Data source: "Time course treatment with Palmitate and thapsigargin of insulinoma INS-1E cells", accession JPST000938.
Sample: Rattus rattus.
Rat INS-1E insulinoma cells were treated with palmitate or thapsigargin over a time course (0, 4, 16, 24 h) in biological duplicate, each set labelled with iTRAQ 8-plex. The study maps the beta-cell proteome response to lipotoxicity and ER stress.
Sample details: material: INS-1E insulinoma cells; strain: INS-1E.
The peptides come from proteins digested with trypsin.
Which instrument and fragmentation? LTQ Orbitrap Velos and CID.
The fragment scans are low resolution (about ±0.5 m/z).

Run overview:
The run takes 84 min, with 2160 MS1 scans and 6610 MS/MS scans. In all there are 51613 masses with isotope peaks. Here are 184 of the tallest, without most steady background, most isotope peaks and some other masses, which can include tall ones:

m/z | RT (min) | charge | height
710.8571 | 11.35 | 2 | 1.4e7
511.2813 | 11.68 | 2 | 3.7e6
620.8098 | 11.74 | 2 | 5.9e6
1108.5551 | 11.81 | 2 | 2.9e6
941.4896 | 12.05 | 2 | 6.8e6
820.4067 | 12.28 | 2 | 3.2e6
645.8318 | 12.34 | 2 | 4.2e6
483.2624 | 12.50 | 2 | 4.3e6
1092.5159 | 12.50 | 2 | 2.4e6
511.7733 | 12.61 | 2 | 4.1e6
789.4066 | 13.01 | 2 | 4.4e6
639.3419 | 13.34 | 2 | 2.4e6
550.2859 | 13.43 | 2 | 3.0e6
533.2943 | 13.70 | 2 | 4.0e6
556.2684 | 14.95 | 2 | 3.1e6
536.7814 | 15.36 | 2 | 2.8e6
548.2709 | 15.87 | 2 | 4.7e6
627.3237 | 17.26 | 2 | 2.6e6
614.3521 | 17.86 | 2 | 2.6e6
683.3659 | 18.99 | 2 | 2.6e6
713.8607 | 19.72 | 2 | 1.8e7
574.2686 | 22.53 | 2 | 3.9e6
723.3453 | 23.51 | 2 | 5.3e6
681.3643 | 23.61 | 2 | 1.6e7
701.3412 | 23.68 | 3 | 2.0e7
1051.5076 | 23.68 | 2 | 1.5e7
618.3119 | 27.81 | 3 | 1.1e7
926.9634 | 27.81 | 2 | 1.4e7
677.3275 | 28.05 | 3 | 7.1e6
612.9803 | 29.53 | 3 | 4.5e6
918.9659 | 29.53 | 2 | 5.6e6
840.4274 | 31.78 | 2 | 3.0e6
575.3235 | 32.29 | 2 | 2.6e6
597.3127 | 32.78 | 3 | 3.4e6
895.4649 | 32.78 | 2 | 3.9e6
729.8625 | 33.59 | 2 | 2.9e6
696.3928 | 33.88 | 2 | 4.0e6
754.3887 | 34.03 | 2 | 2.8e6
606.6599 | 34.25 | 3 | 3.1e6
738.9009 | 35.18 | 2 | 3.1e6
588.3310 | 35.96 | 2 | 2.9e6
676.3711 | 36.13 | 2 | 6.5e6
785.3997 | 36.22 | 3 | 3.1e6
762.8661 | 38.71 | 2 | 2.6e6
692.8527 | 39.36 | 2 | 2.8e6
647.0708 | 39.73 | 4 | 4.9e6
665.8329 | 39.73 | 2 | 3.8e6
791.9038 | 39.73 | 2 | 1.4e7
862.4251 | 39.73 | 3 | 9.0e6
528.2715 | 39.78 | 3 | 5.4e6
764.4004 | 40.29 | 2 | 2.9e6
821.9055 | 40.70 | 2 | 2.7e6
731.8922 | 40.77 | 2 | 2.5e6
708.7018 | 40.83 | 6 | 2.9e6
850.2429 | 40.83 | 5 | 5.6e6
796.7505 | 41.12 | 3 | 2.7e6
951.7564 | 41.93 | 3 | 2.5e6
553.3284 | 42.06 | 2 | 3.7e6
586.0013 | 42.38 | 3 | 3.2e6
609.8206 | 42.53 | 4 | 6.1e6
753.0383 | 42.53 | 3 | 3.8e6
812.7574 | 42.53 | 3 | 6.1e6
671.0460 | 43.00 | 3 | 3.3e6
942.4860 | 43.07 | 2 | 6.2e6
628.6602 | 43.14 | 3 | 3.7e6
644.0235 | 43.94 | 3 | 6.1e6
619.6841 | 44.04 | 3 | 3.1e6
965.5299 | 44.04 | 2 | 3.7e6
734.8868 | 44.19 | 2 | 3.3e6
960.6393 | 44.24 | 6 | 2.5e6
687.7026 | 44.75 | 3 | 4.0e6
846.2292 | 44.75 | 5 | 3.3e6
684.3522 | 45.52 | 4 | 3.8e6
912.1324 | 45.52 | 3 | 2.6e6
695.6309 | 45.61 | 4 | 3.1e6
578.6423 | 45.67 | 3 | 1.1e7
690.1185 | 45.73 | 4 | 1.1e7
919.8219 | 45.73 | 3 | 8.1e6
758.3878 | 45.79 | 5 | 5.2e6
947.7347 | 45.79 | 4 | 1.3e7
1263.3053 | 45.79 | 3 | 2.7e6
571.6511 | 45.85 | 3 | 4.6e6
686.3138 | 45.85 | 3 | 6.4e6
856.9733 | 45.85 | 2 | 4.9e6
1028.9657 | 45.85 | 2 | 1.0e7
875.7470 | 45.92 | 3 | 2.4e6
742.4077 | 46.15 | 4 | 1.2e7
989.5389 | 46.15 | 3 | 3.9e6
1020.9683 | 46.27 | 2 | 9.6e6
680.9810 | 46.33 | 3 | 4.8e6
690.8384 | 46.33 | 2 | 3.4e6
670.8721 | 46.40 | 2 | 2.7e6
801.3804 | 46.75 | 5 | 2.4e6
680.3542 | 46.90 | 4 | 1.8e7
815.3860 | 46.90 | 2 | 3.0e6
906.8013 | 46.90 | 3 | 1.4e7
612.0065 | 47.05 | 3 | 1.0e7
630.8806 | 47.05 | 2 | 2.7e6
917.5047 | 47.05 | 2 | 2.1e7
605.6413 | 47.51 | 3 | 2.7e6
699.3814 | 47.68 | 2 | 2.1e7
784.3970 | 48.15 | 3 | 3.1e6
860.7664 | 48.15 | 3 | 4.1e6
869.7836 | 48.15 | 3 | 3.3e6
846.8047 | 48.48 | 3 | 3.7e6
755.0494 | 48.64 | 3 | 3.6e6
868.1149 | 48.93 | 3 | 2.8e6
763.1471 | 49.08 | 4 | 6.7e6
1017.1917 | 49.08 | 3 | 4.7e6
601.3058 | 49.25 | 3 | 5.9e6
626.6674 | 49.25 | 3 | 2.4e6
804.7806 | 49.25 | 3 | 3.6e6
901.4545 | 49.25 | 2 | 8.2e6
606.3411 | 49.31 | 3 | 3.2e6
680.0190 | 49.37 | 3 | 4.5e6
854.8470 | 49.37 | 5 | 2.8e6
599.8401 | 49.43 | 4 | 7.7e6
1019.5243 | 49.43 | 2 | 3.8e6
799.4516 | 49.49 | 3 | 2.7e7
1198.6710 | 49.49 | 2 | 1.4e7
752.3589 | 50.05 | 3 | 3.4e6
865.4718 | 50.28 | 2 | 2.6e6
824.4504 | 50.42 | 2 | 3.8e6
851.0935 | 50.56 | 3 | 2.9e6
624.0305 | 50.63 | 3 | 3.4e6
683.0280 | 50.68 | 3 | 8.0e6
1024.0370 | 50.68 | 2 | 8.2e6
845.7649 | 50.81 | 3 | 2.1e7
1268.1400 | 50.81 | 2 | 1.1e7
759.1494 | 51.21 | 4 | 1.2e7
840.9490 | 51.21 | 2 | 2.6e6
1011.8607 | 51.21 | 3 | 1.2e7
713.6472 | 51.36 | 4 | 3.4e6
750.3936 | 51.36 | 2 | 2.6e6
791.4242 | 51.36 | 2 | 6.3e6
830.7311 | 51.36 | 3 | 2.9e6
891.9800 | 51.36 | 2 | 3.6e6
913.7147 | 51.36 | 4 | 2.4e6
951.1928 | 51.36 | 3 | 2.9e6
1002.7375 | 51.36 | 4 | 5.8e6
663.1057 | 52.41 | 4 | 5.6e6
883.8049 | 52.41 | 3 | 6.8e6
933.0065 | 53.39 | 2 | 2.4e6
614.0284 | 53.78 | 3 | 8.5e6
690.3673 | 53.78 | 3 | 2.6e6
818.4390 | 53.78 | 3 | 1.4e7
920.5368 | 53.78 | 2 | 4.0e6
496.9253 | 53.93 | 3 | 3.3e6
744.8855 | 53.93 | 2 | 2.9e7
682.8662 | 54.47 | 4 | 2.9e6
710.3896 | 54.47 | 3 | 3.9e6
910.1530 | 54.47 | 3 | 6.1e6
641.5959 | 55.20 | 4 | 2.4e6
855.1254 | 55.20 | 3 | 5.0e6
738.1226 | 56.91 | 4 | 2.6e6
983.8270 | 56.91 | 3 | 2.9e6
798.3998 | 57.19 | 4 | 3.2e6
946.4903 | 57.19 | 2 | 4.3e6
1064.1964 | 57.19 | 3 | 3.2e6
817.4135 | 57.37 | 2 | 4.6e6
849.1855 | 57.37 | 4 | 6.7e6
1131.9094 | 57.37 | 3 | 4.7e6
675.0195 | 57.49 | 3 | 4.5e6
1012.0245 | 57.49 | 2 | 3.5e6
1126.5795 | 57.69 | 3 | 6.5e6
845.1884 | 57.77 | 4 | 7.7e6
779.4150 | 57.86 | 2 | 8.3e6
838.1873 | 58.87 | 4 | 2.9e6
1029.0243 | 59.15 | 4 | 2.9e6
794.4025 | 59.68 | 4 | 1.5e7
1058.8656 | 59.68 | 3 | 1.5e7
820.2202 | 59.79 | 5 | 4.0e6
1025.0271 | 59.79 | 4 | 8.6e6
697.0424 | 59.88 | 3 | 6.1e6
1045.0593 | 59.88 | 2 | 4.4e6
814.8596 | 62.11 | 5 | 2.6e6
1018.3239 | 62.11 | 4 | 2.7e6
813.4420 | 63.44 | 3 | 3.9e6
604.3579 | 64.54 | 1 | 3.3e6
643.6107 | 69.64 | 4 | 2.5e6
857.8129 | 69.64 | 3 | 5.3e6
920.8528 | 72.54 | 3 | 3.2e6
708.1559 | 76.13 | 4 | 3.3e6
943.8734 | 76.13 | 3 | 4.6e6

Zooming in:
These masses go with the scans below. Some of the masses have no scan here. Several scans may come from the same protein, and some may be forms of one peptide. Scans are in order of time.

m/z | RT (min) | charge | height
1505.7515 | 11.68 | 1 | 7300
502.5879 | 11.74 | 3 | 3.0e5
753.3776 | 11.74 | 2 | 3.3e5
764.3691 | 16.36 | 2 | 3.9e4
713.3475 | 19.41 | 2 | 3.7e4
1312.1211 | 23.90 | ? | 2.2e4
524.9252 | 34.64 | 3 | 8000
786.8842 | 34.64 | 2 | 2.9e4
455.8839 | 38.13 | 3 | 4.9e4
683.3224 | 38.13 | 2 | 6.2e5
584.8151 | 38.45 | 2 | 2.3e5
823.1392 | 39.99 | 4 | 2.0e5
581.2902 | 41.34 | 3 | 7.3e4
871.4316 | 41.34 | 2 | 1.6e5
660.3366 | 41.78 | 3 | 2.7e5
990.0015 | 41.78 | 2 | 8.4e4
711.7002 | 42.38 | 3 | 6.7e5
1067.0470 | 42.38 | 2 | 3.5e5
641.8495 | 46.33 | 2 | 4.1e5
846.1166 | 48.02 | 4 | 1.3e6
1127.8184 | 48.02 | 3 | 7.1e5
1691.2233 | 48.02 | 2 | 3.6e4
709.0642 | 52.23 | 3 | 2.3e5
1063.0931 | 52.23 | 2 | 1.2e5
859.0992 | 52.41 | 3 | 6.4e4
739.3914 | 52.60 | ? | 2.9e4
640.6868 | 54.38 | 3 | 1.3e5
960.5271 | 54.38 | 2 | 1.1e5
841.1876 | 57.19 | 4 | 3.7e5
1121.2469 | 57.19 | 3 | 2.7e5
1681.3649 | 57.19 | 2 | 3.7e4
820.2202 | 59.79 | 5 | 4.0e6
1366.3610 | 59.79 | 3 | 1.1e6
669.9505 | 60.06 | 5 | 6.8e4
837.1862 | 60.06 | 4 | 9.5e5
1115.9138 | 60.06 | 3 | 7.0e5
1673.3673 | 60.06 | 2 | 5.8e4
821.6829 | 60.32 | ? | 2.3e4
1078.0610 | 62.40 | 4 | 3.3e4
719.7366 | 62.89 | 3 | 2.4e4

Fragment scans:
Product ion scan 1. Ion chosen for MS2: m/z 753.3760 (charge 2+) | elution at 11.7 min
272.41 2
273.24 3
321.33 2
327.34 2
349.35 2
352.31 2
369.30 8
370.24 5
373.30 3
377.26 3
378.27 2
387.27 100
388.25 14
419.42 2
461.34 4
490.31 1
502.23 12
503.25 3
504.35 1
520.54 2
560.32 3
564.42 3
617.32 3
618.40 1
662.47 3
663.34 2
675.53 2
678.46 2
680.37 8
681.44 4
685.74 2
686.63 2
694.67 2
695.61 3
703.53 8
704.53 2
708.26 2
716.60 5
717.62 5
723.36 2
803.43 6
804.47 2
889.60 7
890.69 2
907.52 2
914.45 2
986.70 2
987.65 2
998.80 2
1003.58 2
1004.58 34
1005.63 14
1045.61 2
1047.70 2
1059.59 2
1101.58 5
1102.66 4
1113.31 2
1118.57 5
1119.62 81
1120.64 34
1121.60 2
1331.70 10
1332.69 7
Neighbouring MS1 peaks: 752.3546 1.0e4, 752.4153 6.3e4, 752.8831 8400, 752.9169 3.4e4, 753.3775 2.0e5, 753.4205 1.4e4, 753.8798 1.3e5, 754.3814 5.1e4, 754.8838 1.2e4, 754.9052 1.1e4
Peptide call: [iTRAQ8plex]-RLEGEDDPDR
How sure: secure
Ion assignments: 387.27 = y3, 502.23 = y4, 617.32 = y5, 803.43 = y7, 461.34 = b1, 703.53 = b3, 889.60 = b5, 1004.58 = b6, 1119.62 = b7, 560.32 = b7++, 1331.70 = b9, 273.24 = y2-NH3, 369.30 = y3-H2O, 1101.58 = b7-H2O, 675.53 = a3, 388.25 = y3 13C, 503.25 = y4 13C, 618.40 = y5 13C, 704.53 = b3 13C, 804.47 = y7 13C, 890.69 = b5 13C, 1005.63 = b6 13C, 1120.64 = b7 13C, 1332.69 = b9 13C

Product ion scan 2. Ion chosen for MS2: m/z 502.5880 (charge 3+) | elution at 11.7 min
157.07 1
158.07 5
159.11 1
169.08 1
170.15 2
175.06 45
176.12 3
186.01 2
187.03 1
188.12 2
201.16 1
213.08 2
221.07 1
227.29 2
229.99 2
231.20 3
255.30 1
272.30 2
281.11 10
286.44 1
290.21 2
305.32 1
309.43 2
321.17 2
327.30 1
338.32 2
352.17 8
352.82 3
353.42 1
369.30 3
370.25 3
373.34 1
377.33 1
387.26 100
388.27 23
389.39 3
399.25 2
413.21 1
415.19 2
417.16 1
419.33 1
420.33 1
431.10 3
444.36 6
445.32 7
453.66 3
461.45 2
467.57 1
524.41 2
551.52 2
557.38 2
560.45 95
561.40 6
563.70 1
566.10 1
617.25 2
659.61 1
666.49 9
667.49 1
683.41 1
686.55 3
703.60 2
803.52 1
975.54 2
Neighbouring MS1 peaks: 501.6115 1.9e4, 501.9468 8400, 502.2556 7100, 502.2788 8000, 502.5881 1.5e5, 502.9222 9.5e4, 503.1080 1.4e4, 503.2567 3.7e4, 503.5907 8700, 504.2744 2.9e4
Peptide call: [iTRAQ8plex]-RLEGEDDPDR
How sure: secure
Ion assignments: 175.06 = y1, 387.26 = y3, 231.20 = b1++, 352.17 = b3++, 445.32 = b5++, 560.45 = b7++, 666.49 = b9++, 158.07 = y1-NH3, 369.30 = y3-H2O, 370.25 = y3-NH3, 686.55 = b3-NH3, 388.27 = y3 13C

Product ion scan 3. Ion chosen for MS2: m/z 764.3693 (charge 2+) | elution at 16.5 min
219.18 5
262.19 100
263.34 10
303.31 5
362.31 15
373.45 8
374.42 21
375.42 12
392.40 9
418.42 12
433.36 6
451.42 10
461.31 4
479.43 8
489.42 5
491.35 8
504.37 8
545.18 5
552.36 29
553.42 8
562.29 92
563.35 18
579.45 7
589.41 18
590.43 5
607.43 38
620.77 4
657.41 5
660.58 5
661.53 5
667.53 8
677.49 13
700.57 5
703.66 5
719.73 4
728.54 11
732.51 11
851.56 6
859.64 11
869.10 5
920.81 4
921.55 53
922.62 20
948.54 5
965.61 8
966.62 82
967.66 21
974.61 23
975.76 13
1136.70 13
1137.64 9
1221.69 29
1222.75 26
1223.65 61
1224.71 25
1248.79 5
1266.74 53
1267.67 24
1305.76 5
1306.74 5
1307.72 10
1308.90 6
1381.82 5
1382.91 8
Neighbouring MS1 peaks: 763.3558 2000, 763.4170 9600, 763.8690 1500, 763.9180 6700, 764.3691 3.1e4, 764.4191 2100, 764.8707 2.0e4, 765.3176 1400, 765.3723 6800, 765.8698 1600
Peptide call: [iTRAQ8plex]-SSQPFDAGGDSR
How sure: secure
Ion assignments: 262.19 = y2, 491.35 = y5, 562.29 = y6, 677.49 = y7, 921.55 = y9, 1136.70 = y11, 392.40 = b1, 479.43 = b2, 607.43 = b3, 851.56 = b5, 966.62 = b6, 1266.74 = b10, 589.41 = b3-H2O, 948.54 = b6-H2O, 1248.79 = b10-H2O, 451.42 = a2, 579.45 = a3, 563.35 = y6 13C, 922.62 = y9 13C, 967.66 = b6 13C, 1137.64 = y11 13C, 1267.67 = b10 13C

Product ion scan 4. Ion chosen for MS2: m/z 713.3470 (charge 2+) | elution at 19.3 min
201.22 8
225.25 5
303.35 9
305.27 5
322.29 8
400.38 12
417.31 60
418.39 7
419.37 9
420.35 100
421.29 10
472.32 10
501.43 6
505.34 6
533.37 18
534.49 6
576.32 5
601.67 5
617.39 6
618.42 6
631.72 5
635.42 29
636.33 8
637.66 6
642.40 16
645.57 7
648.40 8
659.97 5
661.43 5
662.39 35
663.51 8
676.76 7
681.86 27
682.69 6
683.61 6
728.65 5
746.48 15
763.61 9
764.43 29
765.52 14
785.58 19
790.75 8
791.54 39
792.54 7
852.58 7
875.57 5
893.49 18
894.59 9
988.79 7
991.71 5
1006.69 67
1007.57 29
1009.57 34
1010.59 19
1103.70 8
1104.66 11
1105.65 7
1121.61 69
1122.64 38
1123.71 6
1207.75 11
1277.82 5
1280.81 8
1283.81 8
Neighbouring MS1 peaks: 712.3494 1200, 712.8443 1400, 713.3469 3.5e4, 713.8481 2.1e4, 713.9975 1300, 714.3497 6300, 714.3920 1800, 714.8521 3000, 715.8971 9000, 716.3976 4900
Peptide call: no peptide assigned

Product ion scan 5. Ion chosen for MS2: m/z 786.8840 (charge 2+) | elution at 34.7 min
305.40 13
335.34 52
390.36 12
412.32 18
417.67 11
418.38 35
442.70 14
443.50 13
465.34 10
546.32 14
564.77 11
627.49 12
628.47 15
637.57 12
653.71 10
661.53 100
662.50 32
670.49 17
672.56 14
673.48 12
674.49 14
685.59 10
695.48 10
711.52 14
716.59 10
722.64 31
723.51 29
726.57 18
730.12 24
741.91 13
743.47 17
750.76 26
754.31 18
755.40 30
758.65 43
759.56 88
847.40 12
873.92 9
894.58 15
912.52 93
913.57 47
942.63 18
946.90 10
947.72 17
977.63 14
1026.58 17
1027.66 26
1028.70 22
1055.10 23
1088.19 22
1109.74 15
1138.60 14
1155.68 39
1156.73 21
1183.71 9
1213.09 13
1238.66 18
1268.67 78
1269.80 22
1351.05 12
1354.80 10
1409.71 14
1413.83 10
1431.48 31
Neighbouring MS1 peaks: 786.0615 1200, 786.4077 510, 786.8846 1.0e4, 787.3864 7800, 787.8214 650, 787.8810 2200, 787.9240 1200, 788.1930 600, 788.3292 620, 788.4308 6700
Peptide call: [iTRAQ8plex]-LQDEGVYEC[Carbamidomethyl]R
How sure: secure
Ion assignments: 335.34 = y2, 627.49 = y4, 726.57 = y5, 912.52 = y7, 1027.66 = y8, 1155.68 = y9, 418.38 = b1, 546.32 = b2, 661.53 = b3, 847.40 = b5, 1109.74 = b7, 1238.66 = b8, 894.58 = y7-H2O, 1138.60 = y9-NH3, 390.36 = a1, 662.50 = b3 13C, 913.57 = y7 13C, 1156.73 = y9 13C

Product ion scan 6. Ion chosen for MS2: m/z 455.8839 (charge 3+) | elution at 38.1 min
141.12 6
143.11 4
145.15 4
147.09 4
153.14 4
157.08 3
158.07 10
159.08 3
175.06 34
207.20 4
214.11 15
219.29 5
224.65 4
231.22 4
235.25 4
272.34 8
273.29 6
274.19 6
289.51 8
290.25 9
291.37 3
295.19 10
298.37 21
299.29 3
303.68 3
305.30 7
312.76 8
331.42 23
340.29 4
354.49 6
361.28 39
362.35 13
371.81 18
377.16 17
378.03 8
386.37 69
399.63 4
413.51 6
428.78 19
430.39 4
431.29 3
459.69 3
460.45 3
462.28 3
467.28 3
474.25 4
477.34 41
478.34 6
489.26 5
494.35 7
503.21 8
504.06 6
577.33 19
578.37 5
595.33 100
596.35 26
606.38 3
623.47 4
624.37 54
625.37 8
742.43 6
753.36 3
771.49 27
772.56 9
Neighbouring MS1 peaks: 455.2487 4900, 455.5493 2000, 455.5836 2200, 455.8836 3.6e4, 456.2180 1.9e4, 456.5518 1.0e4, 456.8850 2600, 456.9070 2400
Peptide call: [iTRAQ8plex]-GDFM[Oxidation]FSADR
How sure: secure
Ion assignments: 175.06 = y1, 290.25 = y2, 361.28 = y3, 224.65 = y4++, 595.33 = y5, 298.37 = y5++, 742.43 = y6, 371.81 = y6++, 477.34 = b2, 624.37 = b3, 771.49 = b4, 386.37 = b4++, 577.33 = y5-H2O, 606.38 = b3-H2O, 377.16 = b4-H2O++, 503.21 = b6++ or y8++, 478.34 = b2 13C, 625.37 = b3 13C, 772.56 = b4 13C

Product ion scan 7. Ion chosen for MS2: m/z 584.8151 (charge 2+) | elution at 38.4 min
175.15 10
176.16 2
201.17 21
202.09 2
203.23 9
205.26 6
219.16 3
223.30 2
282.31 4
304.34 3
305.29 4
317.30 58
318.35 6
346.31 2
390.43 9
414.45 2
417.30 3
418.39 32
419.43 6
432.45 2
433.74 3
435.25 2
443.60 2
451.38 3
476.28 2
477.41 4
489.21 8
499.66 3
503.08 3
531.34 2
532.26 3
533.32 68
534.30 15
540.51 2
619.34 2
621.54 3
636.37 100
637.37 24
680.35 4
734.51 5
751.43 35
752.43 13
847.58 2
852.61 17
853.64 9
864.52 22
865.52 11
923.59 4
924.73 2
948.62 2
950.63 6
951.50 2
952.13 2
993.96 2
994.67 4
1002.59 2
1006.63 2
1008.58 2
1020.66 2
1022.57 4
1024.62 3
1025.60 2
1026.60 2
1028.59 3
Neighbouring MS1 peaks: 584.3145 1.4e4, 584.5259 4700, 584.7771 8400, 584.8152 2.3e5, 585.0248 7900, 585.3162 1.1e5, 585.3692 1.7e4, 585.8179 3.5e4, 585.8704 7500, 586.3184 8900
Peptide call: [iTRAQ8plex]-IDFGDAAR
How sure: secure
Ion assignments: 175.15 = y1, 317.30 = y3, 636.37 = y6, 751.43 = y7, 418.39 = b1, 533.32 = b2, 680.35 = b3, 852.61 = b5, 923.59 = b6, 994.67 = b7, 619.34 = y6-NH3, 390.43 = a1, 419.43 = b1 13C, 534.30 = b2 13C, 637.37 = y6 13C, 752.43 = y7 13C, 853.64 = b5 13C, 924.73 = b6 13C

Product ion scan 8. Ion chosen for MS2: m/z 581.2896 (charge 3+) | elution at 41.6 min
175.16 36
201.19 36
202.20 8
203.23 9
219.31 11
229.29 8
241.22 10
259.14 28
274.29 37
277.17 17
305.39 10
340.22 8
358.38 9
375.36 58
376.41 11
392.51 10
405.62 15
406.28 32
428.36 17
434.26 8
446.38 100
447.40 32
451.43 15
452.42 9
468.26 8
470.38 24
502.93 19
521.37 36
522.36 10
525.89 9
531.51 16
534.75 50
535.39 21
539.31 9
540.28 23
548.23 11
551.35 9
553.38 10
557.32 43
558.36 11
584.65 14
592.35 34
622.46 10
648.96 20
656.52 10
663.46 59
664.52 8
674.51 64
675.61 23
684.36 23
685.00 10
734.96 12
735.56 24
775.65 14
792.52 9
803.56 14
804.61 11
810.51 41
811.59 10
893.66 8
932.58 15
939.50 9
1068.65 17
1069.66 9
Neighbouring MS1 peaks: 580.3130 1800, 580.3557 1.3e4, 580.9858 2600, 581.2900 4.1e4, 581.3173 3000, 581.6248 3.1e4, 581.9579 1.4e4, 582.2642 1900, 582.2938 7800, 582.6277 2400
Peptide call: [iTRAQ8plex]-SEAAM[Oxidation]EEVEATVR
How sure: secure
Ion assignments: 175.16 = y1, 274.29 = y2, 375.36 = y3, 446.38 = y4, 674.51 = y6, 803.56 = y7, 932.58 = y8, 540.28 = y9++, 521.37 = b2, 592.35 = b3, 663.46 = b4, 810.51 = b5, 939.50 = b6, 470.38 = b6++, 1068.65 = b7, 534.75 = b7++, 584.65 = b8++, 648.96 = b9++, 684.36 = b10++, 734.96 = b11++, 428.36 = y4-H2O, 792.52 = b5-H2O, 525.89 = b7-H2O++, 775.65 = b12-H2O++, 376.41 = y3 13C, 447.40 = y4 13C, 522.36 = b2 13C, 664.52 = b4 13C, 675.61 = y6 13C, 811.59 = b5 13C, 1069.66 = b7 13C

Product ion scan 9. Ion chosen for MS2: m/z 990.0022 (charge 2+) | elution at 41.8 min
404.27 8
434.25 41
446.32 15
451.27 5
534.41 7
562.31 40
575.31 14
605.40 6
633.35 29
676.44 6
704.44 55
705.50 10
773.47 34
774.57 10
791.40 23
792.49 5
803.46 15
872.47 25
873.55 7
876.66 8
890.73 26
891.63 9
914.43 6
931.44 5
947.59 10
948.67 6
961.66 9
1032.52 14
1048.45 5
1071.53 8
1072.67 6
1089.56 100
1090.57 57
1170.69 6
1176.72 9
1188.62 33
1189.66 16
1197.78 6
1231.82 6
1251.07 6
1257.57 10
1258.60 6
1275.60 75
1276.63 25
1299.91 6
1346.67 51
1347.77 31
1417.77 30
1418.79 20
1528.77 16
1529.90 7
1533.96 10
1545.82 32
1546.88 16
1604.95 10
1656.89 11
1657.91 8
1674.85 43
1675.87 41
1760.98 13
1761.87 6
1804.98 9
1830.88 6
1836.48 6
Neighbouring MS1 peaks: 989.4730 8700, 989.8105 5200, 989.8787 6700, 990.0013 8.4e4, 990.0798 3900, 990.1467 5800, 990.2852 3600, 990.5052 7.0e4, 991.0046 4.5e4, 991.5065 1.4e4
Peptide call: [iTRAQ8plex]-EQAASVGTQVEEAAER
How sure: secure
Ion assignments: 446.32 = y4, 575.31 = y5, 803.46 = y7, 931.44 = y8, 1032.52 = y9, 1089.56 = y10, 1188.62 = y11, 1275.60 = y12, 1346.67 = y13, 1417.77 = y14, 1545.82 = y15, 434.25 = b1, 562.31 = b2, 633.35 = b3, 791.40 = b5, 947.59 = b7, 1048.45 = b8, 1176.72 = b9, 1533.96 = b12, 1604.95 = b13, 1804.98 = b15, 914.43 = y8-NH3, 1071.53 = y10-H2O, 1170.69 = y11-H2O, 1528.77 = y15-NH3, 872.47 = b6-H2O, 534.41 = a2, 605.40 = a3, 676.44 = a4, 704.44 = b4 or y6, 773.47 = b5-H2O or y15++, 1257.57 = y12-H2O or b10-H2O, 792.49 = b5 13C, 948.67 = b7 13C, 1072.67 = y10-H2O 13C, 1090.57 = y10 13C, 1189.66 = y11 13C, 1276.63 = y12 13C, 1347.77 = y13 13C, 1418.79 = y14 13C, 1529.90 = y15-NH3 13C, 1546.88 = y15 13C

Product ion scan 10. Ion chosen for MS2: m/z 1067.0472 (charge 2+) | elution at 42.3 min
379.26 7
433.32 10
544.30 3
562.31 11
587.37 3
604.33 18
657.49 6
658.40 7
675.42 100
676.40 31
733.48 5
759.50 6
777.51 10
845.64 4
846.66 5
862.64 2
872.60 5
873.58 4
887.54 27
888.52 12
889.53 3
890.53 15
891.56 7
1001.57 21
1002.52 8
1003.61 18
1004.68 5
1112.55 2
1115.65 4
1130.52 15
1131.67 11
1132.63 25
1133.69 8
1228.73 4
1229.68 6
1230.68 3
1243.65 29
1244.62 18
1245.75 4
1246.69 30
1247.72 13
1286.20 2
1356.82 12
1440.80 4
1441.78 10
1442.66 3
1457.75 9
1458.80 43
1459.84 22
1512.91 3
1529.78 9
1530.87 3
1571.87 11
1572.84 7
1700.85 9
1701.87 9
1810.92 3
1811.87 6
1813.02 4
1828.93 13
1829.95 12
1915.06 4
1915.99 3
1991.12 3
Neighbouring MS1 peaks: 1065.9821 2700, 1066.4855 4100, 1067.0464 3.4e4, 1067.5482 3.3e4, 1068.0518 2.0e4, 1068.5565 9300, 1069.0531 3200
Peptide call: [iTRAQ8plex]-QENTIIENPDAPQGFR
How sure: secure
Ion assignments: 379.26 = y3, 604.33 = y5, 675.42 = y6, 887.54 = y8, 1001.57 = y9, 1130.52 = y10, 1243.65 = y11, 1356.82 = y12, 1457.75 = y13, 1571.87 = y14, 1700.85 = y15, 433.32 = b1, 562.31 = b2, 777.51 = b4, 890.53 = b5, 1003.61 = b6, 1132.63 = b7, 1246.69 = b8, 1458.80 = b10, 1529.78 = b11, 1811.87 = b14, 587.37 = y5-NH3, 657.49 = y6-H2O, 1112.55 = y10-H2O, 544.30 = b2-H2O, 759.50 = b4-H2O, 872.60 = b5-H2O, 1115.65 = b7-NH3, 1228.73 = b8-H2O, 1229.68 = b8-NH3, 1441.78 = b10-NH3, 1512.91 = b11-NH3, 862.64 = a5, 888.52 = y8 13C, 891.56 = b5 13C, 1002.52 = y9 13C, 1004.68 = b6 13C, 1131.67 = y10 13C, 1133.69 = b7 13C, 1230.68 = b8-NH3 13C, 1244.62 = y11 13C, 1247.72 = b8 13C, 1442.66 = b10-NH3 13C, 1459.84 = b10 13C, 1530.87 = b11 13C, 1572.84 = y14 13C, 1701.87 = y15 13C, 1813.02 = b14 13C

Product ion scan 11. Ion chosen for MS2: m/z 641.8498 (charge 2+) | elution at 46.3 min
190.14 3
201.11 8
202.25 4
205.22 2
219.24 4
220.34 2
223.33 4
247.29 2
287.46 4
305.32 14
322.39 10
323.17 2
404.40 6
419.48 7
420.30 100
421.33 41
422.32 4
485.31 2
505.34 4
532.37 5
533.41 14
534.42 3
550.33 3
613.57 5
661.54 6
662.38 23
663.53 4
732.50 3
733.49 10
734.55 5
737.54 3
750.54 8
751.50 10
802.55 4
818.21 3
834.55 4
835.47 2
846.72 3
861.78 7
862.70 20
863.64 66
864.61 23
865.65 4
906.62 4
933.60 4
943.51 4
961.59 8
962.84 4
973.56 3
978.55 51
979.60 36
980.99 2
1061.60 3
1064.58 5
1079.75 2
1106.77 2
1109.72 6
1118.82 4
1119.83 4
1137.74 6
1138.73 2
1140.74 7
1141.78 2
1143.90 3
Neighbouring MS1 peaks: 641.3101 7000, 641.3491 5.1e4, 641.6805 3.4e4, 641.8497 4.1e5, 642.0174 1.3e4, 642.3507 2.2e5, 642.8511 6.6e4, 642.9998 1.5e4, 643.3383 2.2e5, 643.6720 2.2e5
Peptide call: [iTRAQ8plex]-DLEAEVFR
How sure: secure
Ion assignments: 322.39 = y2, 550.33 = y4, 750.54 = y6, 863.64 = y7, 420.30 = b1, 533.41 = b2, 662.38 = b3, 733.49 = b4, 862.70 = b5, 961.59 = b6, 305.32 = y2-NH3, 404.40 = y3-NH3, 532.37 = y4-H2O, 732.50 = y6-H2O, 943.51 = b6-H2O, 505.34 = a2, 834.55 = a5, 933.60 = a6, 534.42 = b2 13C, 663.53 = b3 13C, 734.55 = b4 13C, 864.61 = y7 13C

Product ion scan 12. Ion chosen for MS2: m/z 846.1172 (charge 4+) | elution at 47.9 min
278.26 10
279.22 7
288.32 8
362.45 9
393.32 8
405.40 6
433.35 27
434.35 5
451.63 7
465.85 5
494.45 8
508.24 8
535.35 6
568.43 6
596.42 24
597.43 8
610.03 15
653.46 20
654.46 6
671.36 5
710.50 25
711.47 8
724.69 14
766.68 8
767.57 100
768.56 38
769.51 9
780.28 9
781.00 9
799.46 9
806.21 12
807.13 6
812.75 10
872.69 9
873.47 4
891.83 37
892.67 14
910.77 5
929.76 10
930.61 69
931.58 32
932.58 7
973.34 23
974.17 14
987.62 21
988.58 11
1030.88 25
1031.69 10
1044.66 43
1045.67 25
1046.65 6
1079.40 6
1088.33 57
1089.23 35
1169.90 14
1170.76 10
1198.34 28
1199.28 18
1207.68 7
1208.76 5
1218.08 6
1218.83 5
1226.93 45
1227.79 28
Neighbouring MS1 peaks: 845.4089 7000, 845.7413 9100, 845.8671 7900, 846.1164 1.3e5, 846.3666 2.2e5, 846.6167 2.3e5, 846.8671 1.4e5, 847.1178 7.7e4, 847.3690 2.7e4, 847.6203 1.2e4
Peptide call: [iTRAQ8plex]-GAYGGGYGGYDDYNGYNDGYGFGSDRFGR
How sure: secure
Ion assignments: 535.35 = y4, 610.03 = y11++, 724.69 = y13++, 806.21 = y14++, 973.34 = y17++, 1030.88 = y18++, 1088.33 = y19++, 1169.90 = y20++, 780.28 = y20+++, 1198.34 = y21++, 799.46 = y21+++, 1226.93 = y22++, 872.69 = y23+++, 929.76 = y26+++, 362.45 = b1, 433.35 = b2, 596.42 = b3, 653.46 = b4, 710.50 = b5, 767.57 = b6, 930.61 = b7, 465.85 = b7++, 987.62 = b8, 1044.66 = b9, 1207.68 = b10, 405.40 = a2, 568.43 = a3, 891.83 = y16++ or y24+++, 434.35 = b2 13C, 597.43 = b3 13C, 654.46 = b4 13C, 711.47 = b5 13C, 768.56 = b6 13C, 931.58 = b7 13C, 988.58 = b8 13C, 1045.67 = b9 13C, 1208.76 = b10 13C

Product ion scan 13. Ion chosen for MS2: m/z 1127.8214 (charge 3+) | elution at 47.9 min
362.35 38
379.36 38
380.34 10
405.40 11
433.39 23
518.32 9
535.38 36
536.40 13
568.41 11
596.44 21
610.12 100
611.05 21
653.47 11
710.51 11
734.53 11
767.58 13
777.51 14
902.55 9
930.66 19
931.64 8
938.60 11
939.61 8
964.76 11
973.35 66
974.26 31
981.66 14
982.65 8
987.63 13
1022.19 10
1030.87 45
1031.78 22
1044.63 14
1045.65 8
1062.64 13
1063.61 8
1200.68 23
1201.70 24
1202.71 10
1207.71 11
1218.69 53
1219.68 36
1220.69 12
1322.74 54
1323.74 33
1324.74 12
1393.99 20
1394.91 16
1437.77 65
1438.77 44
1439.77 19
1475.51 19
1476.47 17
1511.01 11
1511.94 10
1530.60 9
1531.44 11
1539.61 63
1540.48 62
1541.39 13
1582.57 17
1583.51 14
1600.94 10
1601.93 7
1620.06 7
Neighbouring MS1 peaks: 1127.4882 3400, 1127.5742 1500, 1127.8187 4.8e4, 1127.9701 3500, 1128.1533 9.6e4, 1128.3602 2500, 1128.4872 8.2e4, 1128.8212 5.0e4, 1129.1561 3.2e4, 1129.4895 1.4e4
The same neutral mass as scan 12, at another charge and at about the same time. The peaks in common include that scan's b7, b8, b9, b10, y4, y11++, y17++ and y18++.
Peptide call: [iTRAQ8plex]-GAYGGGYGGYDDYNGYNDGYGFGSDRFGR
How sure: secure
Ion assignments: 379.36 = y3, 535.38 = y4, 1218.69 = y11, 610.12 = y11++, 973.35 = y17++, 1030.87 = y18++, 1393.99 = y26++, 1475.51 = y27++, 1511.01 = y28++, 362.35 = b1, 433.39 = b2, 596.44 = b3, 653.47 = b4, 710.51 = b5, 767.58 = b6, 930.66 = b7, 987.63 = b8, 1044.63 = b9, 1207.71 = b10, 1322.74 = b11, 1437.77 = b12, 1600.94 = b13, 518.32 = y4-NH3, 777.51 = y7-NH3, 981.66 = y9-NH3, 1200.68 = y11-H2O, 1201.70 = y11-NH3, 405.40 = a2, 568.41 = a3, 902.55 = a7, 380.34 = y3 13C, 536.40 = y4 13C, 931.64 = b7 13C, 982.65 = y9-NH3 13C, 1045.65 = b9 13C, 1202.71 = y11-NH3 13C, 1219.68 = y11 13C, 1323.74 = b11 13C, 1438.77 = b12 13C, 1601.93 = b13 13C

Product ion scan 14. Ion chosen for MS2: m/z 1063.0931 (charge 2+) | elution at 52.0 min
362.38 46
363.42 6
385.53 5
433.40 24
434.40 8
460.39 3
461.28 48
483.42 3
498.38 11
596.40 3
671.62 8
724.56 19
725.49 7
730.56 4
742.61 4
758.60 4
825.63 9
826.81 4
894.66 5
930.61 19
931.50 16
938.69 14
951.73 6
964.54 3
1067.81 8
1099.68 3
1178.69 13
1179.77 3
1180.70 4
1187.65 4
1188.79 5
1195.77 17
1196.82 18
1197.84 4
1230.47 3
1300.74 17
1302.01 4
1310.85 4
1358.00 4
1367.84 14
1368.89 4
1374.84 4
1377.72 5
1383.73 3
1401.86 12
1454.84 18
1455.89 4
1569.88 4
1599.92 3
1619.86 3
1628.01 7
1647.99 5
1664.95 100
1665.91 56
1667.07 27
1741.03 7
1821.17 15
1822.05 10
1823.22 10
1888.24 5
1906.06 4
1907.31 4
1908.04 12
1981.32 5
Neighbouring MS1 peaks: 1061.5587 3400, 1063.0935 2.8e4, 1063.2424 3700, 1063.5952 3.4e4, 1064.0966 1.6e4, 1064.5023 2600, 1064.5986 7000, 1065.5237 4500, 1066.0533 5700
Peptide call: [iTRAQ8plex]-GVPLSGDQEITPELLPR
How sure: secure
Ion assignments: 385.53 = y3, 498.38 = y4, 724.56 = y6, 825.63 = y7, 938.69 = y8, 1067.81 = y9, 1195.77 = y10, 1310.85 = y11, 1367.84 = y12, 1454.84 = y13, 1664.95 = y15, 362.38 = b1, 461.28 = b2, 671.62 = b4, 758.60 = b5, 930.61 = b7, 1187.65 = b9, 1300.74 = b10, 1401.86 = b11, 1628.01 = b13, 1741.03 = b14, 1178.69 = y10-NH3, 1647.99 = y15-NH3, 1383.73 = b11-H2O, 433.40 = a2, 730.56 = a5, 1599.92 = a13, 363.42 = b1 13C, 725.49 = y6 13C, 826.81 = y7 13C, 1179.77 = y10-NH3 13C, 1368.89 = y12 13C, 1455.89 = y13 13C, 1665.91 = y15 13C

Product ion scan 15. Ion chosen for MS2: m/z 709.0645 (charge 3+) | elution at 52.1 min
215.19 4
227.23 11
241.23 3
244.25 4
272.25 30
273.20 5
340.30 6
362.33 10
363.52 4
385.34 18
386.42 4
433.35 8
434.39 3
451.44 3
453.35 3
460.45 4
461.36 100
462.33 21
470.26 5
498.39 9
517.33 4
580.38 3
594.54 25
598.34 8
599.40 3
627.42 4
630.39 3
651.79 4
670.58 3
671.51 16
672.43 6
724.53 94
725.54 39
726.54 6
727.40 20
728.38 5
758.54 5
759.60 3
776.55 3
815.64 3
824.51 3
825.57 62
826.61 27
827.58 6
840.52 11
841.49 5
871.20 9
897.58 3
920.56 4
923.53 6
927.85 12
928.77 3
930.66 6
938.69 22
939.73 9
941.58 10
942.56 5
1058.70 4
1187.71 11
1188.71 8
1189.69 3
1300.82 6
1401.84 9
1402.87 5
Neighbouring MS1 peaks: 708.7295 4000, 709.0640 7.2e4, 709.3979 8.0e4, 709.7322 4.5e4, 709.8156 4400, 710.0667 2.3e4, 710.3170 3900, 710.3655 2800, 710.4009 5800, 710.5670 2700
The same neutral mass as scan 14, in a different charge state and at about the same time. The peaks in common include scan 14's b9, b10, b11, y3, y4, y6, y7 and y8.
Peptide call: [iTRAQ8plex]-GVPLSGDQEITPELLPR
How sure: secure
Ion assignments: 272.25 = y2, 385.34 = y3, 498.39 = y4, 627.42 = y5, 724.53 = y6, 825.57 = y7, 938.69 = y8, 598.34 = y10++, 362.33 = b1, 461.36 = b2, 671.51 = b4, 758.54 = b5, 815.64 = b6, 930.66 = b7, 1058.70 = b8, 1187.71 = b9, 594.54 = b9++, 1300.82 = b10, 1401.84 = b11, 871.20 = b14++, 927.85 = b15++, 433.35 = a2, 386.42 = y3 13C, 462.33 = b2 13C, 672.43 = b4 13C, 725.54 = y6 13C, 826.61 = y7 13C, 939.73 = y8 13C, 1188.71 = b9 13C, 1402.87 = b11 13C

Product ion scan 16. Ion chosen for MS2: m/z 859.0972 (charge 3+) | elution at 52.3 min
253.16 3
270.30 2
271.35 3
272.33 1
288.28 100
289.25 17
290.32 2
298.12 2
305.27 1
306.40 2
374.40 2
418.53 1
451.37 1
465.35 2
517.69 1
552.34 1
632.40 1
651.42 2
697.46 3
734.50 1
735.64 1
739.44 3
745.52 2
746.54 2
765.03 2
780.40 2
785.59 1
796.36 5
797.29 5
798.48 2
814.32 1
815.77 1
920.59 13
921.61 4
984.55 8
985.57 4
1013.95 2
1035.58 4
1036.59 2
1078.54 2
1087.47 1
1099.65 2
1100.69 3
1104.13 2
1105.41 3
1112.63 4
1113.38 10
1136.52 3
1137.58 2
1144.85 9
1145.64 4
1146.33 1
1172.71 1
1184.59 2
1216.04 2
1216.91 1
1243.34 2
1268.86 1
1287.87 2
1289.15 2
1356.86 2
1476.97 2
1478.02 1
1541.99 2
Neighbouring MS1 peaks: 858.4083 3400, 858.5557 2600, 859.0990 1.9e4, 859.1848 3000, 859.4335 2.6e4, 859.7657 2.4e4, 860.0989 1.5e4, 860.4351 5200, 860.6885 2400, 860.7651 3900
Peptide call: [iTRAQ8plex]-C[Carbamidomethyl]SVIRDSLLQDGEFTM[Oxidation]DLR
How sure: secure
Ion assignments: 288.28 = y2, 984.55 = y8, 920.59 = b5, 1035.58 = b6, 796.36 = b11++, 1144.85 = b17++, 270.30 = y2-H2O, 271.35 = y2-NH3, 921.61 = b5 13C, 985.57 = y8 13C, 1036.59 = b6 13C

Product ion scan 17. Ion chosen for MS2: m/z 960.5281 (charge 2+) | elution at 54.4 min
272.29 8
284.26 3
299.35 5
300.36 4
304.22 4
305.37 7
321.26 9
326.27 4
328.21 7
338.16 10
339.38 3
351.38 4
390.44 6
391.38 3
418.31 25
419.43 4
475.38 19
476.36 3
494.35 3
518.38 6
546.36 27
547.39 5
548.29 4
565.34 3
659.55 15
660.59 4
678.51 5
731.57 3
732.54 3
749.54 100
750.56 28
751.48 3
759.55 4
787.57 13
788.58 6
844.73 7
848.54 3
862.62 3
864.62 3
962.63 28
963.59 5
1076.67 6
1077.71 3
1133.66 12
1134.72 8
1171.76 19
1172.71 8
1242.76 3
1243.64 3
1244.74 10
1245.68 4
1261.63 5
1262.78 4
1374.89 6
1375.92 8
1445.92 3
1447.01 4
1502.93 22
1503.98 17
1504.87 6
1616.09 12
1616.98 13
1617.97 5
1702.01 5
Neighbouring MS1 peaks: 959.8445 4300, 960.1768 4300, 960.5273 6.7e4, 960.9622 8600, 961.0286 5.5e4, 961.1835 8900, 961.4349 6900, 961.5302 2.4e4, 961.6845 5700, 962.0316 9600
Peptide call: [iTRAQ8plex]-LGALQGDPDALNLYR
How sure: secure
Ion assignments: 338.16 = y2, 565.34 = y4, 678.51 = y5, 749.54 = y6, 864.62 = y7, 1076.67 = y9, 1133.66 = y10, 1261.63 = y11, 1374.89 = y12, 1445.92 = y13, 1502.93 = y14, 418.31 = b1, 475.38 = b2, 546.36 = b3, 659.55 = b4, 787.57 = b5, 844.73 = b6, 1171.76 = b9, 1242.76 = b10, 321.26 = y2-NH3, 731.57 = y6-H2O, 1243.64 = y11-H2O, 1244.74 = y11-NH3, 390.44 = a1, 518.38 = a3, 759.55 = a5, 419.43 = b1 13C, 476.36 = b2 13C, 660.59 = b4 13C, 750.56 = y6 13C, 788.58 = b5 13C, 1077.71 = y9 13C, 1134.72 = y10 13C, 1172.71 = b9 13C, 1245.68 = y11-NH3 13C, 1262.78 = y11 13C, 1503.98 = y14 13C

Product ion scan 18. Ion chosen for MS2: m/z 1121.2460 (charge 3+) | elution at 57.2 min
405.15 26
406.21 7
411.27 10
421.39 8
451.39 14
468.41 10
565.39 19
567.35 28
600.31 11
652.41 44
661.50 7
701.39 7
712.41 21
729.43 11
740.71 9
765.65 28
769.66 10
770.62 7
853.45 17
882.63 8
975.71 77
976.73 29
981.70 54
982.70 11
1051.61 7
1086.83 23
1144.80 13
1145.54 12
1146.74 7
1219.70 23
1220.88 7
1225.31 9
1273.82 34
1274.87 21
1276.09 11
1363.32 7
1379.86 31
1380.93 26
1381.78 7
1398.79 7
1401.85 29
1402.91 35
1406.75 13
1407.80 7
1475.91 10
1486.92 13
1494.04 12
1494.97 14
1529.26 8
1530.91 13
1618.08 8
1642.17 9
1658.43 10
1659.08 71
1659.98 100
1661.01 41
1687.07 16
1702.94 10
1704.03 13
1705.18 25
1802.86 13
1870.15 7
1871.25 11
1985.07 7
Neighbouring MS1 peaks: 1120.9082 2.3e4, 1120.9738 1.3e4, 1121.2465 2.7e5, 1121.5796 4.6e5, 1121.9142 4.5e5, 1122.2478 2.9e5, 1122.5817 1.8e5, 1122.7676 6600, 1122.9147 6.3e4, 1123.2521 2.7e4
Peptide call: [iTRAQ8plex]-YVW[Oxidation]LVYEQEQPLNC[Carbamidomethyl]DEPILSNK[iTRAQ8plex]
How sure: probable
Ion assignments: 451.39 = y1, 565.39 = y2, 652.41 = y3, 765.65 = y4, 975.71 = y6, 1219.70 = y8, 1379.86 = y9, 1494.04 = y10, 1704.03 = y12, 468.41 = b1, 567.35 = b2, 769.66 = b3, 882.63 = b4, 981.70 = b5, 1144.80 = b6, 1273.82 = b7, 1401.85 = b8, 701.39 = b8++, 1530.91 = b9, 1659.08 = b10, 1086.83 = y7-H2O, 1475.91 = y10-H2O, 976.73 = y6 13C, 982.70 = b5 13C, 1220.88 = y8 13C, 1274.87 = b7 13C, 1380.93 = y9 13C

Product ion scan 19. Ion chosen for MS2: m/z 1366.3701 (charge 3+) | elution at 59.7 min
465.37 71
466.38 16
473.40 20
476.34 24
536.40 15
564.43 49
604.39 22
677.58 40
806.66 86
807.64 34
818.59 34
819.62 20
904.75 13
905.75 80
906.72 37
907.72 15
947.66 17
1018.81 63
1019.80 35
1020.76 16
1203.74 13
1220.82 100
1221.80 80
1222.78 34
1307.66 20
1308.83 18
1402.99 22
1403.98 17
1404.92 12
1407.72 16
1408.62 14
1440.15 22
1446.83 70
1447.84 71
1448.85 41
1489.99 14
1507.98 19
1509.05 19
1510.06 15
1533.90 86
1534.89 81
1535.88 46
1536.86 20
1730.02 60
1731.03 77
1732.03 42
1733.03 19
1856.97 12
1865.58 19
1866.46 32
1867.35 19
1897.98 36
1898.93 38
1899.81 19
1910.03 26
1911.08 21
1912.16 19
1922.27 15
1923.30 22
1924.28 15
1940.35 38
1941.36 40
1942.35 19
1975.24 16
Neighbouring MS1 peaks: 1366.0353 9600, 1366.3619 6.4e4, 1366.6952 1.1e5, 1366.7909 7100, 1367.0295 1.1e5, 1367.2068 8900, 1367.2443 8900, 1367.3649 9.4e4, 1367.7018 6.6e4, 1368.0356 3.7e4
Peptide call: [iTRAQ8plex]-C[Carbamidomethyl]VLEVISDSLSK[iTRAQ8plex]PSPM[Oxidation]PVSPEC[Carbamidomethyl]LETLQGDER
How sure: probable
Ion assignments: 476.34 = y4, 604.39 = y5, 818.59 = y7, 947.66 = y8, 1446.83 = y12, 1533.90 = y13, 1730.02 = y15, 465.37 = b1, 564.43 = b2, 677.58 = b3, 806.66 = b4, 905.75 = b5, 1018.81 = b6, 1507.98 = b11, 1940.35 = b12, 1203.74 = y10-NH3, 1402.99 = b10-H2O, 1489.99 = b11-H2O, 1922.27 = b12-H2O, 1923.30 = b12-NH3, 1220.82 = b8 or y10, 466.38 = b1 13C, 807.64 = b4 13C, 819.62 = y7 13C, 906.72 = b5 13C, 1019.80 = b6 13C, 1403.98 = b10-H2O 13C, 1447.84 = y12 13C, 1509.05 = b11 13C, 1534.89 = y13 13C, 1731.03 = y15 13C, 1924.28 = b12-NH3 13C, 1941.36 = b12 13C

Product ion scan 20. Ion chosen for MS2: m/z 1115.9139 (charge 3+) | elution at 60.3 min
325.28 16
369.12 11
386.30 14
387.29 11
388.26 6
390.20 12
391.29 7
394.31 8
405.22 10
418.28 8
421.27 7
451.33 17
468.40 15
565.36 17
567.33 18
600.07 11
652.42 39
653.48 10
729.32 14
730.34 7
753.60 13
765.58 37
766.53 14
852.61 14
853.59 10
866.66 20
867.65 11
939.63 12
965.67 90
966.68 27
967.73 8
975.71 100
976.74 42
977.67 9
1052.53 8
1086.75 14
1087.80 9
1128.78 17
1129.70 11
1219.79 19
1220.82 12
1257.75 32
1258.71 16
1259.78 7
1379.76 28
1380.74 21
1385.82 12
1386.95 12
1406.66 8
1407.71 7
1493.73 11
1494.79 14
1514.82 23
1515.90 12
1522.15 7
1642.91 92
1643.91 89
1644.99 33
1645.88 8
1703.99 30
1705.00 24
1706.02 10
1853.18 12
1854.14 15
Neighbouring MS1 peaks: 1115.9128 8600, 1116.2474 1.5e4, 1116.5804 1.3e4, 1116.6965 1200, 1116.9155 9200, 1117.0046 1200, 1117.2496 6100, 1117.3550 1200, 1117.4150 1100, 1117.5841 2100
Against scan 18, this peptide measures about 16.00 Da lighter. Recurring here: that scan's y2, y3, y4, y6, y8, y9, y10 and y12. Shifted by that mass: scan 18's b3 to 753.60, b4 to 866.66, b5 to 965.67, b6 to 1128.78, b7 to 1257.75.
Peptide call: [iTRAQ8plex]-YVWLVYEQEQPLNC[Carbamidomethyl]DEPILSNK[iTRAQ8plex]
How sure: secure
Ion assignments: 451.33 = y1, 565.36 = y2, 652.42 = y3, 765.58 = y4, 975.71 = y6, 1219.79 = y8, 1379.76 = y9, 1493.73 = y10, 1703.99 = y12, 852.61 = y12++, 468.40 = b1, 567.33 = b2, 753.60 = b3, 866.66 = b4, 965.67 = b5, 1128.78 = b6, 1257.75 = b7, 1385.82 = b8, 1514.82 = b9, 1642.91 = b10, 1853.18 = b12, 1086.75 = y7-H2O, 653.48 = y3 13C, 766.53 = y4 13C, 867.65 = b4 13C, 966.68 = b5 13C, 976.74 = y6 13C, 1087.80 = y7-H2O 13C, 1129.70 = b6 13C, 1220.82 = y8 13C, 1258.71 = b7 13C, 1380.74 = y9 13C, 1386.95 = b8 13C, 1515.90 = b9 13C, 1643.91 = b10 13C, 1705.00 = y12 13C, 1854.14 = b12 13C

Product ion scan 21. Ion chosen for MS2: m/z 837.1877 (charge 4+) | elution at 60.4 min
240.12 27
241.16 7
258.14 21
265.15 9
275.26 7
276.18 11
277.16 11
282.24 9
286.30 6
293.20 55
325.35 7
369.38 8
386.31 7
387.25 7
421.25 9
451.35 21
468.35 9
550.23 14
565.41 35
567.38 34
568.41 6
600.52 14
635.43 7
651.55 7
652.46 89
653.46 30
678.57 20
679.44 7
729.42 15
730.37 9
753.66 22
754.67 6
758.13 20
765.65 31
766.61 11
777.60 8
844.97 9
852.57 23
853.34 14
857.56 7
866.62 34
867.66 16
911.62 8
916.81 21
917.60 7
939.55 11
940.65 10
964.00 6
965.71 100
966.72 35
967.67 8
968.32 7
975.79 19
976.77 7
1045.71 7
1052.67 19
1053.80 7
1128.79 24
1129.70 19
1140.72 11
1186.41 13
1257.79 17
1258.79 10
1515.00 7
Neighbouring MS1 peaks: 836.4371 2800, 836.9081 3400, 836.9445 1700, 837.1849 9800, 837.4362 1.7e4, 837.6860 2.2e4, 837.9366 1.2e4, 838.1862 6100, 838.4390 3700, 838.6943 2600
The same neutral mass as scan 20, at another charge and at about the same time. Recurring here: that scan's b7, b9, y1, y2, y3, y4, y6 and y12++.
Peptide call: [iTRAQ8plex]-YVWLVYEQEQPLNC[Carbamidomethyl]DEPILSNK[iTRAQ8plex]
How sure: secure
Ion assignments: 451.35 = y1, 565.41 = y2, 652.46 = y3, 765.65 = y4, 975.79 = y6, 852.57 = y12++, 916.81 = y13++, 468.35 = b1, 567.38 = b2, 753.66 = b3, 866.62 = b4, 965.71 = b5, 1128.79 = b6, 1257.79 = b7, 1515.00 = b9, 758.13 = b9++, 1186.41 = b16++, 635.43 = y3-NH3, 568.41 = b2 13C, 653.46 = y3 13C, 754.67 = b3 13C, 766.61 = y4 13C, 867.66 = b4 13C, 966.72 = b5 13C, 976.77 = y6 13C, 1129.70 = b6 13C, 1258.79 = b7 13C

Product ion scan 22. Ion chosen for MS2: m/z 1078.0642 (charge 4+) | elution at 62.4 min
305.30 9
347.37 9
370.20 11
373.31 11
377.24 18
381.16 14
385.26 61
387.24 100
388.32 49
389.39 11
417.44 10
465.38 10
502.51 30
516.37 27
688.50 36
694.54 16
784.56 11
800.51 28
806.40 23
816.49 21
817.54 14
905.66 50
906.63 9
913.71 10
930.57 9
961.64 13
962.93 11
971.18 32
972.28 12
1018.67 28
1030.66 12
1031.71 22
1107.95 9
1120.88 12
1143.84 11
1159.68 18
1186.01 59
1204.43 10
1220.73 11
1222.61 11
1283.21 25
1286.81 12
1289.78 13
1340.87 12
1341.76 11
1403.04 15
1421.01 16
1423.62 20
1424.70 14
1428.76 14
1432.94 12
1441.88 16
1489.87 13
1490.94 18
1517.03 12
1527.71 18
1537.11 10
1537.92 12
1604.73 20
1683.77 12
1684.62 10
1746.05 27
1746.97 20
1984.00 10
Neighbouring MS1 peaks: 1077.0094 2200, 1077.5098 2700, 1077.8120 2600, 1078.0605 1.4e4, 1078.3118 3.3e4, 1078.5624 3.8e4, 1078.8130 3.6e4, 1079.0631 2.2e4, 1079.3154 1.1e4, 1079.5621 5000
Relative to scan 19, this peptide measures about 212.14 Da heavier. Recurring here: scan 19's b1, b4, b5 and b6. Moved by the same mass: that scan's y4 to 688.50 (y6 here), y5 to 816.49 (y7 here), y7 to 1030.66 (y9 here), y8 to 1159.68 (y10 here), y13 to 1746.05 (y15 here).
Peptide call: [iTRAQ8plex]-C[Carbamidomethyl]VLEVISDSLSK[iTRAQ8plex]PSPM[Oxidation]PVSPEC[Carbamidomethyl]LETLQGDERVL
How sure: favoured
Next best: [iTRAQ8plex]-C[Carbamidomethyl]VLEVISDSLSK[iTRAQ8plex]P[Oxidation]SPMPVSPEC[Carbamidomethyl]LETLQGDERVL (outside chance); [iTRAQ8plex]-C[Carbamidomethyl]VLEVISDSLSK[iTRAQ8plex]PSP[Oxidation]MPVSPEC[Carbamidomethyl]LETLQGDERVL (outside chance); [iTRAQ8plex]-C[Carbamidomethyl]VLEVISDSLSK[iTRAQ8plex]PSPMP[Oxidation]VSPEC[Carbamidomethyl]LETLQGDERVL (outside chance)
Localization is not certain.
Ion assignments (first sequence): 387.24 = y3, 516.37 = y4, 688.50 = y6, 816.49 = y7, 1030.66 = y9, 1159.68 = y10, 1432.94 = y12, 1746.05 = y15, 1186.01 = y21++, 465.38 = b1, 806.40 = b4, 905.66 = b5, 1018.67 = b6, 1220.73 = b8, 1421.01 = b10, 1289.78 = b9-H2O, 1489.87 = b11-H2O, 817.54 = y7 13C, 906.63 = b5 13C, 1746.97 = y15 13C

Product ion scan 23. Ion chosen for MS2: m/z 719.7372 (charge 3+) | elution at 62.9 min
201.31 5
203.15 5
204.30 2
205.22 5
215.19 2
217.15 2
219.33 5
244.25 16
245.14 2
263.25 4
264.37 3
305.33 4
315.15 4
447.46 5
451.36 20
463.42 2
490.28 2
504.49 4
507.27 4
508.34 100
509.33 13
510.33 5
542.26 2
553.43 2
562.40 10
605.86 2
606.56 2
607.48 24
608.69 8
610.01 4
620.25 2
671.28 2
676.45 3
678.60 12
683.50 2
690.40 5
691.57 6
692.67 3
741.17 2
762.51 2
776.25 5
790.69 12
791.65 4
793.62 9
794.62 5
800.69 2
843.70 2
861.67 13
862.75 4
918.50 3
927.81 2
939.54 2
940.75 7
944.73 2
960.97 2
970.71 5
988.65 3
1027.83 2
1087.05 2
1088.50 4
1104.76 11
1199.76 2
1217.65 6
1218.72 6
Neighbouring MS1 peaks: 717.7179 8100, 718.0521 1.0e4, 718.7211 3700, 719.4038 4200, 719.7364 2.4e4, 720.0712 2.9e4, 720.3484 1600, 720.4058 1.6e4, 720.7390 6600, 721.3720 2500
Peptide call: [iTRAQ8plex]-SAVEVAQDIFDAVGK[iTRAQ8plex]
How sure: secure
Ion assignments: 451.36 = y1, 508.34 = y2, 607.48 = y3, 678.60 = y4, 793.62 = y5, 940.75 = y6, 463.42 = b2, 562.40 = b3, 691.57 = b4, 790.69 = b5, 861.67 = b6, 1104.76 = b8, 776.25 = b12++, 843.70 = b6-H2O, 1199.76 = b9-H2O, 509.33 = y2 13C, 692.67 = b4 13C, 791.65 = b5 13C, 794.62 = y5 13C, 862.75 = b6 13C

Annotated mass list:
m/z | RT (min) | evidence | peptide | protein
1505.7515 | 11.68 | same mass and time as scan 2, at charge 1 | [iTRAQ8plex]-RLEGEDDPDR | Chga
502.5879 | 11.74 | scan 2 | [iTRAQ8plex]-RLEGEDDPDR | Chga
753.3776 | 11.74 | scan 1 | [iTRAQ8plex]-RLEGEDDPDR | Chga
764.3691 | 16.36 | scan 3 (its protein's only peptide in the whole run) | [iTRAQ8plex]-SSQPFDAGGDSR | Fhdc1 (rests on one peptide)
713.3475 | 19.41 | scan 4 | no label | -
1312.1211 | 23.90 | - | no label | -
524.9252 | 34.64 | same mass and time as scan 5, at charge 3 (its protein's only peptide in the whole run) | [iTRAQ8plex]-LQDEGVYEC[Carbamidomethyl]R | Vstm2b (rests on one peptide)
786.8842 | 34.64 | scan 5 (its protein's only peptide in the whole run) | [iTRAQ8plex]-LQDEGVYEC[Carbamidomethyl]R | Vstm2b (rests on one peptide)
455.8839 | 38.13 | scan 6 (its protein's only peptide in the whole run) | [iTRAQ8plex]-GDFM[Oxidation]FSADR | Uprt (rests on one peptide)
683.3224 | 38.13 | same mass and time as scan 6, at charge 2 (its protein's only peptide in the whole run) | [iTRAQ8plex]-GDFM[Oxidation]FSADR | Uprt (rests on one peptide)
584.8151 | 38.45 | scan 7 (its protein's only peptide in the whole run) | [iTRAQ8plex]-IDFGDAAR | Gnai1 (rests on one peptide)
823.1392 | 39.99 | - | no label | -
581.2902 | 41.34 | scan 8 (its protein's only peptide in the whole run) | [iTRAQ8plex]-SEAAM[Oxidation]EEVEATVR | Hscb (rests on one peptide)
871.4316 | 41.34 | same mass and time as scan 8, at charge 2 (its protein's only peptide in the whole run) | [iTRAQ8plex]-SEAAM[Oxidation]EEVEATVR | Hscb (rests on one peptide)
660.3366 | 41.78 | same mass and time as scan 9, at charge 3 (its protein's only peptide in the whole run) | [iTRAQ8plex]-EQAASVGTQVEEAAER | Trim56 (rests on one peptide)
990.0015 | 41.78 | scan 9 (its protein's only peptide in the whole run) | [iTRAQ8plex]-EQAASVGTQVEEAAER | Trim56 (rests on one peptide)
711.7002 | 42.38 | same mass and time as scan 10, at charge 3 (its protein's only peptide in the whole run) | [iTRAQ8plex]-QENTIIENPDAPQGFR | Arfgef3 (rests on one peptide)
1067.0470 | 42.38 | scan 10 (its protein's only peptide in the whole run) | [iTRAQ8plex]-QENTIIENPDAPQGFR | Arfgef3 (rests on one peptide)
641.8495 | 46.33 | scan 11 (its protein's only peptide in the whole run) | [iTRAQ8plex]-DLEAEVFR | Ppp1r9a (rests on one peptide)
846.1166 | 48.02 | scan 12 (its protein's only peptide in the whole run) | [iTRAQ8plex]-GAYGGGYGGYDDYNGYNDGYGFGSDRFGR | Hnrnph1 (rests on one peptide)
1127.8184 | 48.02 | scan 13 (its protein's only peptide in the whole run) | [iTRAQ8plex]-GAYGGGYGGYDDYNGYNDGYGFGSDRFGR | Hnrnph1 (rests on one peptide)
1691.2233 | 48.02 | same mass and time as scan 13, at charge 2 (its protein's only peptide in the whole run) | [iTRAQ8plex]-GAYGGGYGGYDDYNGYNDGYGFGSDRFGR | Hnrnph1 (rests on one peptide)
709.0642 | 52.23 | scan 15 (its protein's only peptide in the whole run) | [iTRAQ8plex]-GVPLSGDQEITPELLPR | Sphk2 (rests on one peptide)
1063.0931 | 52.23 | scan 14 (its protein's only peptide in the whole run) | [iTRAQ8plex]-GVPLSGDQEITPELLPR | Sphk2 (rests on one peptide)
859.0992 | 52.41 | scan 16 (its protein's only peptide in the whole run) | [iTRAQ8plex]-C[Carbamidomethyl]SVIRDSLLQDGEFTM[Oxidation]DLR | Pfn1 (rests on one peptide)
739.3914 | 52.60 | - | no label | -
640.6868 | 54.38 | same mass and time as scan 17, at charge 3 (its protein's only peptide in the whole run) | [iTRAQ8plex]-LGALQGDPDALNLYR | Vps18 (rests on one peptide)
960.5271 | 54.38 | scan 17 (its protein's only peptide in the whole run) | [iTRAQ8plex]-LGALQGDPDALNLYR | Vps18 (rests on one peptide)
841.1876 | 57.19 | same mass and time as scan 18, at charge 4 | [iTRAQ8plex]-YVW[Oxidation]LVYEQEQPLNC[Carbamidomethyl]DEPILSNK[iTRAQ8plex] | Pebp1
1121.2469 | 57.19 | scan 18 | [iTRAQ8plex]-YVW[Oxidation]LVYEQEQPLNC[Carbamidomethyl]DEPILSNK[iTRAQ8plex] | Pebp1
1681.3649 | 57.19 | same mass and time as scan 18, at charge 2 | [iTRAQ8plex]-YVW[Oxidation]LVYEQEQPLNC[Carbamidomethyl]DEPILSNK[iTRAQ8plex] | Pebp1
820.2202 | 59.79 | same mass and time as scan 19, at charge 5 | [iTRAQ8plex]-C[Carbamidomethyl]VLEVISDSLSK[iTRAQ8plex]PSPM[Oxidation]PVSPEC[Carbamidomethyl]LETLQGDER | Chga
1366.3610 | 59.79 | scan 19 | [iTRAQ8plex]-C[Carbamidomethyl]VLEVISDSLSK[iTRAQ8plex]PSPM[Oxidation]PVSPEC[Carbamidomethyl]LETLQGDER | Chga
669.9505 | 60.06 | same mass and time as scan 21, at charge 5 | [iTRAQ8plex]-YVWLVYEQEQPLNC[Carbamidomethyl]DEPILSNK[iTRAQ8plex] | Pebp1
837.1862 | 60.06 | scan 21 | [iTRAQ8plex]-YVWLVYEQEQPLNC[Carbamidomethyl]DEPILSNK[iTRAQ8plex] | Pebp1
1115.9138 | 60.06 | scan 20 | [iTRAQ8plex]-YVWLVYEQEQPLNC[Carbamidomethyl]DEPILSNK[iTRAQ8plex] | Pebp1
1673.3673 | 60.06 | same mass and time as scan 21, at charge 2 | [iTRAQ8plex]-YVWLVYEQEQPLNC[Carbamidomethyl]DEPILSNK[iTRAQ8plex] | Pebp1
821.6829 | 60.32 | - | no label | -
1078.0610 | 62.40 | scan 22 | [iTRAQ8plex]-C[Carbamidomethyl]VLEVISDSLSK[iTRAQ8plex]PSPM[Oxidation]PVSPEC[Carbamidomethyl]LETLQGDERVL (site uncertain) | Chga
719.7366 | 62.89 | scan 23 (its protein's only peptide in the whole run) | [iTRAQ8plex]-SAVEVAQDIFDAVGK[iTRAQ8plex] | Dhrs7b (rests on one peptide)

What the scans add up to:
- Scans 1, 2, 19 and 22: 3 peptides of Chromogranin-A (Chga, P10354, Rattus norvegicus). These scans cover residues 35-67 and 376-385 of its 466 residues.